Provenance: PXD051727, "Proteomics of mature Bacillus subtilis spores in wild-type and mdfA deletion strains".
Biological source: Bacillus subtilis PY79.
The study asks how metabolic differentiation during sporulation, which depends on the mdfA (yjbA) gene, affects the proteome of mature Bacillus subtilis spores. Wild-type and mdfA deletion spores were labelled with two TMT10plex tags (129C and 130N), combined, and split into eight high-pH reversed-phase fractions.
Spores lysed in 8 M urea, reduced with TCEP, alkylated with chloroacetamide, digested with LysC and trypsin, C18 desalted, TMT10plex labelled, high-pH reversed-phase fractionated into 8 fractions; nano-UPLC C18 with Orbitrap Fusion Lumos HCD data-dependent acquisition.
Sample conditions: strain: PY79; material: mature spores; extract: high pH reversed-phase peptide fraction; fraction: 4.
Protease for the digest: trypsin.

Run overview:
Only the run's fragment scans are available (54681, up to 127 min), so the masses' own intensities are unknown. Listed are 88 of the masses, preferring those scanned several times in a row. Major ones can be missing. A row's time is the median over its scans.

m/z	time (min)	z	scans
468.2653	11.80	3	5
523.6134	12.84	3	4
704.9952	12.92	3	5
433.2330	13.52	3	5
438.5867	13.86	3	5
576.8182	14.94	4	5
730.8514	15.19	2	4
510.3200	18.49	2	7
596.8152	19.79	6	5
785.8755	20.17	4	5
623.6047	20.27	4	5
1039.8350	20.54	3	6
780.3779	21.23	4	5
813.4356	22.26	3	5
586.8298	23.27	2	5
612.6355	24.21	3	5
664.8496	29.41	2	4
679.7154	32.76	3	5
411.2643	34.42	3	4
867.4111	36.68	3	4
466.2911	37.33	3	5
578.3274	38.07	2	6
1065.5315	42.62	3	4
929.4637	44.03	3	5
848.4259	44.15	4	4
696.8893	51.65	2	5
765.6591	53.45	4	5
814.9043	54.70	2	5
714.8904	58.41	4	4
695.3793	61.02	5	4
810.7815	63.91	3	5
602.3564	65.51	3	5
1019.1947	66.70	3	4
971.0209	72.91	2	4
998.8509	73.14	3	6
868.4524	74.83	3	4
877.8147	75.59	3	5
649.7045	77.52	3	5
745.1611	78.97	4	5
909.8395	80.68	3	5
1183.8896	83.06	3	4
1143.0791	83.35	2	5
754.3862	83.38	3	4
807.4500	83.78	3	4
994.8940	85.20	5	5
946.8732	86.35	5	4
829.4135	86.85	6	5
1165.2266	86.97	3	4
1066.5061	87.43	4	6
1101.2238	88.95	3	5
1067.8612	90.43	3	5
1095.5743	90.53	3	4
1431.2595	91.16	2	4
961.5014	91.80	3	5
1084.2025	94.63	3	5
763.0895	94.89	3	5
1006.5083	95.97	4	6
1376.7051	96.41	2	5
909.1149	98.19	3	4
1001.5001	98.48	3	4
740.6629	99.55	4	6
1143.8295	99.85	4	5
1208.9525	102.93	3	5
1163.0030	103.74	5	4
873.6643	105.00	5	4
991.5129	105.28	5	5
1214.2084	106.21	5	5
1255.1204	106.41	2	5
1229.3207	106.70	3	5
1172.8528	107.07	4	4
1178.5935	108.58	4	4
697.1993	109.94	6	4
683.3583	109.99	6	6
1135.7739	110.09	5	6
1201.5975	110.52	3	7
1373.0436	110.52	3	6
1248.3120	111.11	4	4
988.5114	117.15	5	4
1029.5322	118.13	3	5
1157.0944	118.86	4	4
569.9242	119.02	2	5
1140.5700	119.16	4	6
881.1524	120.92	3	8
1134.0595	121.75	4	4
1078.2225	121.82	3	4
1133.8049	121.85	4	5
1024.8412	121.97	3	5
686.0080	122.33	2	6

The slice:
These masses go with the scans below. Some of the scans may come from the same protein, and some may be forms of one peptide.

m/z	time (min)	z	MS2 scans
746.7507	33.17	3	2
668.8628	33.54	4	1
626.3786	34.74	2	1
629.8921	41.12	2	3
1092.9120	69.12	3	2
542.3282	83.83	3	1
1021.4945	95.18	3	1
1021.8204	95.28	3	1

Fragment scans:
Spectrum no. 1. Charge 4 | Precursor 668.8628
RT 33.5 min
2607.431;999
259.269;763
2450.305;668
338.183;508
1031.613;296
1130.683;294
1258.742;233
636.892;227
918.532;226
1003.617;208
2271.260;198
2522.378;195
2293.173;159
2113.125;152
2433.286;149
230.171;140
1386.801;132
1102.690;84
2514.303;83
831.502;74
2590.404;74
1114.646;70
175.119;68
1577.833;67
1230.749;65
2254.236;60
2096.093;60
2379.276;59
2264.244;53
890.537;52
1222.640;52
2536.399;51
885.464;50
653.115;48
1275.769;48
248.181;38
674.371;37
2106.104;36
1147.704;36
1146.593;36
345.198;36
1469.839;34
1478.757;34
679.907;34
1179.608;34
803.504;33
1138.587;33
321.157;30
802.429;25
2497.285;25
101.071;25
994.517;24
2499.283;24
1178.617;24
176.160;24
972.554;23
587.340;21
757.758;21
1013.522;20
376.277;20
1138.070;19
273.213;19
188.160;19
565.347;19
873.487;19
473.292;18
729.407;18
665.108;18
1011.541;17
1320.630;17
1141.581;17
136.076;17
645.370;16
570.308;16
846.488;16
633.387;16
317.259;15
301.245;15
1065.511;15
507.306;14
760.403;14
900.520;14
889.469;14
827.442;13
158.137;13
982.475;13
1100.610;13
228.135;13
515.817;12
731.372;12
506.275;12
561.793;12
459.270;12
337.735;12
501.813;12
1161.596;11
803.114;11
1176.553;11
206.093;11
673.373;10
Ranked matches:
1. [TMT6plex]-DK[TMT6plex]ESIVQQM[Oxidation]QSNK[TMT6plex]DYR [confident]
Annotation:
101.071	imm. Q
136.076	imm. Y
175.119	y1
230.171	whole tag
321.157	y2-NH3
338.183	y2
345.198	b1
506.275	y6++
507.306	b5-H2O++
561.793	y7-NH3++
570.308	y7++
587.340	int NK[TMT6plex]D
674.371	int SNK[TMT6plex]D
803.504	a3
831.502	b3
890.537	a4
900.520	b4-H2O
918.532	b4
994.517	y6-NH3
1003.617	a5
1011.541	y6
1031.613	b5
1102.690	a6
1130.683	b6
1222.640	y8-CH4SO
1230.749	a7
1258.742	b7
1386.801	b8
1469.839	b9-CH4SO
1478.757	y10-CH4SO
1577.833	y11-CH4SO
2264.244	y15-CH4SO
2271.260	b14-CH4SO

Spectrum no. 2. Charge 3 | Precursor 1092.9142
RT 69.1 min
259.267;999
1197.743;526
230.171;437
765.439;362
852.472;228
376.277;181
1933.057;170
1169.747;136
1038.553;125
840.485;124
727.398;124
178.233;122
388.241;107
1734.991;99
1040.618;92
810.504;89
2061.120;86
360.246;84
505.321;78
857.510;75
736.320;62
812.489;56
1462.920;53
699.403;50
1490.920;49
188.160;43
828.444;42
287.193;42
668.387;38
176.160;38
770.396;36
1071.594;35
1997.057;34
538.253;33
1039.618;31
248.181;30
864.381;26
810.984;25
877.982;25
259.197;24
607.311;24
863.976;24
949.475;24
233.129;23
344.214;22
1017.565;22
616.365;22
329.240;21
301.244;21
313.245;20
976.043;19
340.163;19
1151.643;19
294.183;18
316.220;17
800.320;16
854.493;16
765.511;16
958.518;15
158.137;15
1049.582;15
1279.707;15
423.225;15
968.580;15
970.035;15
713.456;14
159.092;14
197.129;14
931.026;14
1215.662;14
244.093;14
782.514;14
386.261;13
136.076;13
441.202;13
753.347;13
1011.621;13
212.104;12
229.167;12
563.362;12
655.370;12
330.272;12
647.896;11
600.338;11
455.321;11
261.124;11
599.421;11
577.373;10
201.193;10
Ranked matches:
1. [TMT6plex]-GTPNQLK[TMT6plex]PPVEDM[Oxidation]DQIWSPYEK[TMT6plex] with an M+1 precursor [confident]
Annotation:
136.076	imm. Y
159.092	imm. W
230.171	whole tag
259.197	a1
287.193	b1
294.183	int PPV
340.163	int PNQ
360.246	a2
376.277	y1
388.241	b2
423.225	int PPVE
441.202	int PVED
505.321	y2
538.253	int PPVED
647.896	b8++
668.387	y3
699.403	a5
713.456	int NQLK[TMT6plex]
727.398	b5
765.439	y4
810.504	int PNQLK[TMT6plex]
812.489	a6
840.485	b6
852.472	y5
1038.553	y6
1151.643	y7
1169.747	a7
1197.743	b7
1279.707	y8
1462.920	a10
1490.920	b10
1734.991	b12
1933.057	b14-CH4SO
1997.057	b14
2061.120	b15-CH4SO

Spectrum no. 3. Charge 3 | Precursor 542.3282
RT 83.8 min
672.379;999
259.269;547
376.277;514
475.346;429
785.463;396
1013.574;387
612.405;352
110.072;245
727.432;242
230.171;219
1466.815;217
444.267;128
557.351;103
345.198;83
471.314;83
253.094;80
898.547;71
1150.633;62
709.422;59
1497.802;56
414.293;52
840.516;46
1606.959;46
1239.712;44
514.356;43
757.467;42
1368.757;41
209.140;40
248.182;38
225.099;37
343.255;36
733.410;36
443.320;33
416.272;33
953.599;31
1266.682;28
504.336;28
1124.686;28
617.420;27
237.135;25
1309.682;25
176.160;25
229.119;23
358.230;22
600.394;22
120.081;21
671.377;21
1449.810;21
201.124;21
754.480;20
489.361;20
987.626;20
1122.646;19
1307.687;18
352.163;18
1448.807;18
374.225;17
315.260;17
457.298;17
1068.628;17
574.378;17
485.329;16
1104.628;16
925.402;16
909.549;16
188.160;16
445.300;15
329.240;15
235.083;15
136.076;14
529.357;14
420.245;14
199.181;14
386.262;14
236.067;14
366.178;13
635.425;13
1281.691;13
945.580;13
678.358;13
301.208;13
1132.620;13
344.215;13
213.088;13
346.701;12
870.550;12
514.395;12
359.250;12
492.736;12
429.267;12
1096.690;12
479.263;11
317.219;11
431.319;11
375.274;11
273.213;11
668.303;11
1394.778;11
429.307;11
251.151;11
Ranked matches:
1. [TMT6plex]-DVLDLIDHVK[TMT6plex] [confident]
Annotation:
110.072	imm. H
201.124	int LD-CO
209.140	int HV-CO
225.099	int DH-CO
229.119	int LD
230.171	whole tag
237.135	int HV
253.094	int DH
345.198	b1
352.163	int DHV
359.250	y1-NH3
366.178	int IDH
376.277	y1
416.272	a2
444.267	b2
475.346	y2
479.263	int LIDH
529.357	a3
557.351	b3
612.405	y3
672.379	b4
709.422	y4-H2O
727.432	y4
757.467	a5
785.463	b5
840.516	y5
870.550	a6
898.547	b6
953.599	y6
1013.574	b7
1068.628	y7
1122.646	a8
1132.620	b8-H2O
1150.633	b8

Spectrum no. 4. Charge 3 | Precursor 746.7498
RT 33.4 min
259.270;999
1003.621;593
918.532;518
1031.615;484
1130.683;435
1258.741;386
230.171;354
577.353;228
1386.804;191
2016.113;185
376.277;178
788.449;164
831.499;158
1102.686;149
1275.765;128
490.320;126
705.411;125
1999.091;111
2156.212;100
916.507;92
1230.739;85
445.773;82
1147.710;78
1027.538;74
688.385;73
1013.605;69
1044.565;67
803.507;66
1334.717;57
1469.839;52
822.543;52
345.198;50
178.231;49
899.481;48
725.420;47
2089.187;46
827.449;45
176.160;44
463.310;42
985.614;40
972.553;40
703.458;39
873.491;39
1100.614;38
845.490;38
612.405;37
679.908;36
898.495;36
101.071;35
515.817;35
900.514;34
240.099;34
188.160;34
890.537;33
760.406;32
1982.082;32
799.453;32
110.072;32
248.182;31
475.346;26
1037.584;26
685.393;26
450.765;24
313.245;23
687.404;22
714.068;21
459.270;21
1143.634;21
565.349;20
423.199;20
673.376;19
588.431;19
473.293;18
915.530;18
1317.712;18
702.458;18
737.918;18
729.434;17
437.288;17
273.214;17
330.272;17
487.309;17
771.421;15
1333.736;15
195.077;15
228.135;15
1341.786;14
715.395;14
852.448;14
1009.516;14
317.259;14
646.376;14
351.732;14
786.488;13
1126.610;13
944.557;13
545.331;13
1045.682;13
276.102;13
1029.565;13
Compared with scan 1, this peptide measures about 434.19 Da lighter. Recurring here: that scan's b1, b3, b4, b5, b6, b7 and b8. Shifted by that mass: that scan's y6 to 577.353 (y3 here).
Ranked matches:
1. [TMT6plex]-DK[TMT6plex]ESIVQQM[Oxidation]QSNK[TMT6plex] [confident]
Annotation:
101.071	imm. Q
230.171	whole tag
345.198	b1
351.732	b2++
376.277	y1
450.765	b4-H2O++
473.293	y2-NH3
490.320	y2
577.353	y3
685.393	b8-NH3++
687.404	y4-H2O
688.385	y4-NH3
702.458	b2
705.411	y4
725.420	p-CH4SO+++
788.449	y5-CH4SO
803.507	a3
831.499	b3
852.448	y5
890.537	a4
900.514	b4-H2O
916.507	y6-CH4SO
918.532	b4
1003.621	a5
1013.605	b5-H2O
1031.615	b5
1044.565	y7-CH4SO
1102.686	a6
1130.683	b6
1143.634	y8-CH4SO
1258.741	b7
1386.804	b8
1469.839	b9-CH4SO

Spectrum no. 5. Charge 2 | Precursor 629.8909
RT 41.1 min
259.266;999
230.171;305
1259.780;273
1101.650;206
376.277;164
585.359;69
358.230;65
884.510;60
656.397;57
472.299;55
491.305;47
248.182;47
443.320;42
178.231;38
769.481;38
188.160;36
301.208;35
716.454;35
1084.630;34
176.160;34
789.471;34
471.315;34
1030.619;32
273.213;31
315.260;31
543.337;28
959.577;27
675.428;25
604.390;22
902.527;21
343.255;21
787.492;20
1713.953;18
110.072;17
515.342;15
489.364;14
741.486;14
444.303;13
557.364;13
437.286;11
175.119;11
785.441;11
Ranked matches:
1. [TMT6plex]-LEAPGSVK[TMT6plex] [probable]
Annotation:
230.171	whole tag
315.260	a1
343.255	b1
376.277	y1
444.303	a2
472.299	b2
515.342	a3
543.337	b3
716.454	y5
769.481	y6-H2O
787.492	y6

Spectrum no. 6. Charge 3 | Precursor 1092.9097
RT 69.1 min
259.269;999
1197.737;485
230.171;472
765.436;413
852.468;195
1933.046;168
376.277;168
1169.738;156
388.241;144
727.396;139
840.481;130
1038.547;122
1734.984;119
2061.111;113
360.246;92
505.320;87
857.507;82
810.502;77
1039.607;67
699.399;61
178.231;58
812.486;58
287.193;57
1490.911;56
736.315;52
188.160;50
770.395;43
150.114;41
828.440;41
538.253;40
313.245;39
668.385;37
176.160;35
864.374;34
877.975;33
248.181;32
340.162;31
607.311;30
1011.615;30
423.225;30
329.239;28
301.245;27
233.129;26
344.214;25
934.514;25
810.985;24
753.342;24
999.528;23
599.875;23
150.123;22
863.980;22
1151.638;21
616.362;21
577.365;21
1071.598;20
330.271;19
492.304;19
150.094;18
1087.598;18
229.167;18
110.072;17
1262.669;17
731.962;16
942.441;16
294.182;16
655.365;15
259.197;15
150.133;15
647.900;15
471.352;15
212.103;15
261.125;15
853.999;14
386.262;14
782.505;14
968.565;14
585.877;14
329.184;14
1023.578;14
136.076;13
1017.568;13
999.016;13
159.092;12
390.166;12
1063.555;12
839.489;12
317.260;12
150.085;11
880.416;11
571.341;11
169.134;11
Ranked matches:
1. [TMT6plex]-GTPNQLK[TMT6plex]PPVEDM[Oxidation]DQIWSPYEK[TMT6plex] with an M+1 precursor [likely]
2. [TMT6plex]-GTPNQLK[TMT6plex]PPVEDM[Oxidation]DQ[Deamidated]IWSPYEK[TMT6plex] [unlikely]
Annotation for the leading candidate:
136.076	imm. Y
159.092	imm. W
230.171	whole tag
259.197	a1
287.193	b1
294.182	int PPV
340.162	int PNQ
360.246	a2
376.277	y1
388.241	b2
390.166	int PYE
423.225	int PPVE
505.320	y2
538.253	int PPVED
647.900	b8++
668.385	y3
699.399	a5
727.396	b5
765.436	y4
810.502	int PNQLK[TMT6plex]
812.486	a6
840.481	b6
852.468	y5
1038.547	y6
1151.638	y7
1169.738	a7
1197.737	b7
1262.669	y8-NH3
1490.911	b10
1734.984	b12
1933.046	b14-CH4SO
2061.111	b15-CH4SO

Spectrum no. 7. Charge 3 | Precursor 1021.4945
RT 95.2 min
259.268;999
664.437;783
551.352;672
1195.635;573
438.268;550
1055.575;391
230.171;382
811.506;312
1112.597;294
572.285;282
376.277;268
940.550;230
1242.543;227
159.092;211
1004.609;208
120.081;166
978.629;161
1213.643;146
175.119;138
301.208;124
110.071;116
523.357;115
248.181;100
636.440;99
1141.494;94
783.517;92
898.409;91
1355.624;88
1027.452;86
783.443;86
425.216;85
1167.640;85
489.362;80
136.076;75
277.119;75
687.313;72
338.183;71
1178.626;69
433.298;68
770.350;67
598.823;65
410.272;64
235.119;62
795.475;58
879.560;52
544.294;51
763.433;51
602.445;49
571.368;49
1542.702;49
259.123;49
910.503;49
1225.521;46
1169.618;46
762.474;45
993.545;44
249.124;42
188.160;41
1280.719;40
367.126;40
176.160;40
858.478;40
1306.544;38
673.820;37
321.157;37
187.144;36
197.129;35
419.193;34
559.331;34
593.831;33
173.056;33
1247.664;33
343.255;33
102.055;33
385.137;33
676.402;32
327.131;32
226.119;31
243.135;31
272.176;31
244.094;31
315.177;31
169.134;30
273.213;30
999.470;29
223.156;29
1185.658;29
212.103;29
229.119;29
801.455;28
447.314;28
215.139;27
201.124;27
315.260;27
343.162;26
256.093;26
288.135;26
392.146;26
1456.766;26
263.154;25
Ranked matches:
1. [TMT6plex]-AHILFEDGTIEWLTNEQM[Oxidation]DFSYR with an M+2 precursor [confident]
Annotation:
102.055	imm. E
110.071	imm. H
120.081	imm. F
136.076	imm. Y
159.092	imm. W
173.056	int DG
175.119	y1
187.144	int TI-CO
197.129	int TI-H2O
215.139	int TI
230.171	whole tag
243.135	int IE
244.094	int NE
249.124	int FE-CO
273.213	a1
277.119	int FE
301.208	b1
321.157	y2-NH3
338.183	y2
392.146	int FED
410.272	a2
425.216	y3
438.268	b2
523.357	a3
551.352	b3
572.285	y4
636.440	a4
664.437	b4
687.313	y5
770.350	y6-CH4SO
811.506	b5
898.409	y7-CH4SO
940.550	b6
1027.452	y8-CH4SO
1055.575	b7
1112.597	b8
1141.494	y9-CH4SO
1185.658	a9
1195.635	b9-H2O
1213.643	b9
1242.543	y10-CH4SO
1306.544	y10
1355.624	y11-CH4SO

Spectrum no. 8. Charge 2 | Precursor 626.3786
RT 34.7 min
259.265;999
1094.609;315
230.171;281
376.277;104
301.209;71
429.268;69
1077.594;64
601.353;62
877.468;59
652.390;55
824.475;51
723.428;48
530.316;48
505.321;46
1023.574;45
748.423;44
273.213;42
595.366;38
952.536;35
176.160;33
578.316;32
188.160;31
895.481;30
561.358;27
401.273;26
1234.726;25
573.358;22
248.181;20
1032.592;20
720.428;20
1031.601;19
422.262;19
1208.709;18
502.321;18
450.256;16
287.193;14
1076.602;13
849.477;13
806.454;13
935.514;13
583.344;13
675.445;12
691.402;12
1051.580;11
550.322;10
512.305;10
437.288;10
Ranked matches:
1. [TMT6plex]-GYQIGGAK[TMT6plex] [probable]
Annotation:
230.171	whole tag
287.193	b1
376.277	y1
422.262	a2
450.256	b2
550.322	a3
561.358	y4
578.316	b3
691.402	b4
720.428	a5
748.423	b5
Probable second peptide in the scan: [TMT6plex]-AQTAFEK[TMT6plex] (2+, m/z 626.87): b2 429.268, y2 505.321, b3 530.316, b4 601.353, y3 652.390, y4 723.428, y5 824.475, b6 877.468, y6 952.536

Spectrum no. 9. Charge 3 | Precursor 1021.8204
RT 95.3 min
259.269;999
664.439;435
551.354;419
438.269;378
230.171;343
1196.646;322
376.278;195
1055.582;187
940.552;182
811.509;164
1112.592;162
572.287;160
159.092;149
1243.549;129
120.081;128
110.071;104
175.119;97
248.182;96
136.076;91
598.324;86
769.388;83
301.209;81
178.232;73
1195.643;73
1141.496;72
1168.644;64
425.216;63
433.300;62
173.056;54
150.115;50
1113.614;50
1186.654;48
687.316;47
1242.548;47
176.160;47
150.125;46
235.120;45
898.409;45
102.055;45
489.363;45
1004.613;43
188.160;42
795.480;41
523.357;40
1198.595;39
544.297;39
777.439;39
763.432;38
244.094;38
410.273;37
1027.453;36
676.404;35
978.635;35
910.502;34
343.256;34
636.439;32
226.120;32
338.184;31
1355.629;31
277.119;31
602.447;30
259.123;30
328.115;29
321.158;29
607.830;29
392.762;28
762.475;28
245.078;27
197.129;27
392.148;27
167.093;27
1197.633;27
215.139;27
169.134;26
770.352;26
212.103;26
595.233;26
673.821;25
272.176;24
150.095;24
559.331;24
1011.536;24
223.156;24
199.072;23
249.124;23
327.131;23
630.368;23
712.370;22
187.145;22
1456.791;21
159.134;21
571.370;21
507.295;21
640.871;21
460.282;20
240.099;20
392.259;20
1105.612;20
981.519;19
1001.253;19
Ranked matches:
1. [TMT6plex]-AHILFEDGTIEWLTN[Deamidated]EQM[Oxidation]DFSYR with an M+2 precursor [possible]
2. [TMT6plex]-AHILFEDGTIEWLTNEQ[Deamidated]M[Oxidation]DFSYR with an M+2 precursor [unlikely]
3. [TMT6plex]-AHILFEDGTIEWLTNEQM[Oxidation]DFSYR with an M+3 precursor [unlikely]
Annotation for the leading candidate:
102.055	imm. E
110.071	imm. H
120.081	imm. F
136.076	imm. Y
159.092	imm. W
173.056	int DG
175.119	y1
187.145	int TI-CO
197.129	int TI-H2O
215.139	int TI
230.171	whole tag
245.078	int ED
249.124	int FE-CO
277.119	int FE
301.209	b1
321.158	y2-NH3
338.184	y2
392.148	int FED
410.273	a2
425.216	y3
438.269	b2
523.357	a3
551.354	b3
572.287	y4
595.233	y9-NH3++
598.324	b9-H2O++
636.439	a4
664.439	b4
687.316	y5
770.352	y6-CH4SO
811.509	b5
898.409	y7-CH4SO
940.552	b6
1027.453	y8-CH4SO
1055.582	b7
1112.592	b8
1195.643	b9-H2O
1196.646	b9-H2O M+1

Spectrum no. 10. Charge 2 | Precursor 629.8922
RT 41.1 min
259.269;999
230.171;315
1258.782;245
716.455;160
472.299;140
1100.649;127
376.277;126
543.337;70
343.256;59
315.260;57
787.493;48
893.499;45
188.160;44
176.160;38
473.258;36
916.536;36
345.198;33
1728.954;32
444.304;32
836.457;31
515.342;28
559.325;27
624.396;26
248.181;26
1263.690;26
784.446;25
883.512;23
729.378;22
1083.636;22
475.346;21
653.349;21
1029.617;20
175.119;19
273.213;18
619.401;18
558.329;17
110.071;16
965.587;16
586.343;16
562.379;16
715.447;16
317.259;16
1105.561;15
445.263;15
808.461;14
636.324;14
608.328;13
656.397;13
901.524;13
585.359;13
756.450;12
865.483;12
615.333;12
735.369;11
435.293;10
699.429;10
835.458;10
The same precursor as scan 5 and at about the same time. Recurring here: scan 5's b1, b2, b3, y1, y5 and y6.
Ranked matches:
1. [TMT6plex]-LEAPGSVK[TMT6plex] [confident]
Annotation:
230.171	whole tag
315.260	a1
343.256	b1
376.277	y1
444.304	a2
472.299	b2
475.346	y2
515.342	a3
543.337	b3
562.379	y3
619.401	y4
699.429	y5-NH3
716.455	y5
756.450	a6
784.446	b6
787.493	y6
883.512	b7
916.536	y7
1258.782	p

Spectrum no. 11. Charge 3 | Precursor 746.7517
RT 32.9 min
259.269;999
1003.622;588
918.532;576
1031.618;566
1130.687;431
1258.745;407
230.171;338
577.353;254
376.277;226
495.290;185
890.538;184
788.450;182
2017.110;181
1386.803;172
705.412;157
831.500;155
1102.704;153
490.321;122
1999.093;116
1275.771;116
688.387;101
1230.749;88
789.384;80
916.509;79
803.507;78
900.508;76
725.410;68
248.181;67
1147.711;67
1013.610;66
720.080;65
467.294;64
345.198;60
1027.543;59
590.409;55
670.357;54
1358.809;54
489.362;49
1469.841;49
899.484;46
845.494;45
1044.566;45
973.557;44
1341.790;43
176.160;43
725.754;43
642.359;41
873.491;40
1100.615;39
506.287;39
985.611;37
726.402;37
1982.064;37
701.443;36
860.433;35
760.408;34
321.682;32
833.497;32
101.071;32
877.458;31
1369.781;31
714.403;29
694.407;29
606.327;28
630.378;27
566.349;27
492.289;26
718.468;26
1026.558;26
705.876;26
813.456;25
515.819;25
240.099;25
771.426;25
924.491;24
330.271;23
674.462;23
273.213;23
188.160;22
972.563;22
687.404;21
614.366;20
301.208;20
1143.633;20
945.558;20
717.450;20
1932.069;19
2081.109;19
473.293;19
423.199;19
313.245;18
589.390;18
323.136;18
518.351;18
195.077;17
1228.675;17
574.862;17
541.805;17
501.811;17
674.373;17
The same precursor as scan 4. Recurring here: scan 4's b5, b6, b7, b8, y1, y2, y3 and y4.
Ranked matches:
1. [TMT6plex]-DK[TMT6plex]ESIVQQM[Oxidation]QSNK[TMT6plex] [confident]
Annotation:
101.071	imm. Q
230.171	whole tag
345.198	b1
376.277	y1
473.293	y2-NH3
490.321	y2
577.353	y3
674.462	a2
687.404	y4-H2O
688.387	y4-NH3
705.412	y4
788.450	y5-CH4SO
803.507	a3
831.500	b3
890.538	a4
916.509	y6-CH4SO
918.532	b4
1003.622	a5
1013.610	b5-H2O
1031.618	b5
1044.566	y7-CH4SO
1130.687	b6
1143.633	y8-CH4SO
1230.749	a7
1258.745	b7
1358.809	a8
1369.781	b8-NH3
1386.803	b8
1469.841	b9-CH4SO

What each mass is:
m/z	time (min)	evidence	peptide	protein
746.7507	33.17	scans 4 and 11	[TMT6plex]-DK[TMT6plex]ESIVQQM[Oxidation]QSNK[TMT6plex]	murB
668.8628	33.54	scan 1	[TMT6plex]-DK[TMT6plex]ESIVQQM[Oxidation]QSNK[TMT6plex]DYR	murB
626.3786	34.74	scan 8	[TMT6plex]-GYQIGGAK[TMT6plex]	murB
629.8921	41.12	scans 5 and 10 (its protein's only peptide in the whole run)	[TMT6plex]-LEAPGSVK[TMT6plex]	yezE (rests on one peptide)
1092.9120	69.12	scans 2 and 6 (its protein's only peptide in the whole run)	[TMT6plex]-GTPNQLK[TMT6plex]PPVEDM[Oxidation]DQIWSPYEK[TMT6plex] with an M+1 precursor	yvbT (rests on one peptide)
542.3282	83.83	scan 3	[TMT6plex]-DVLDLIDHVK[TMT6plex]	murB
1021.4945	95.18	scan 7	[TMT6plex]-AHILFEDGTIEWLTNEQM[Oxidation]DFSYR with an M+2 precursor	murB
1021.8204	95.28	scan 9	[TMT6plex]-AHILFEDGTIEWLTN[Deamidated]EQM[Oxidation]DFSYR with an M+2 precursor (uncertain)	murB

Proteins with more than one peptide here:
- Scans 1, 3, 4, 7, 8, 9 and 11: 5 peptides of UDP-N-acetylenolpyruvoylglucosamine reductase (murB, P18579). These scans cover residues 152-174, 197-212, 246-253 and 272-281 of its 303 residues.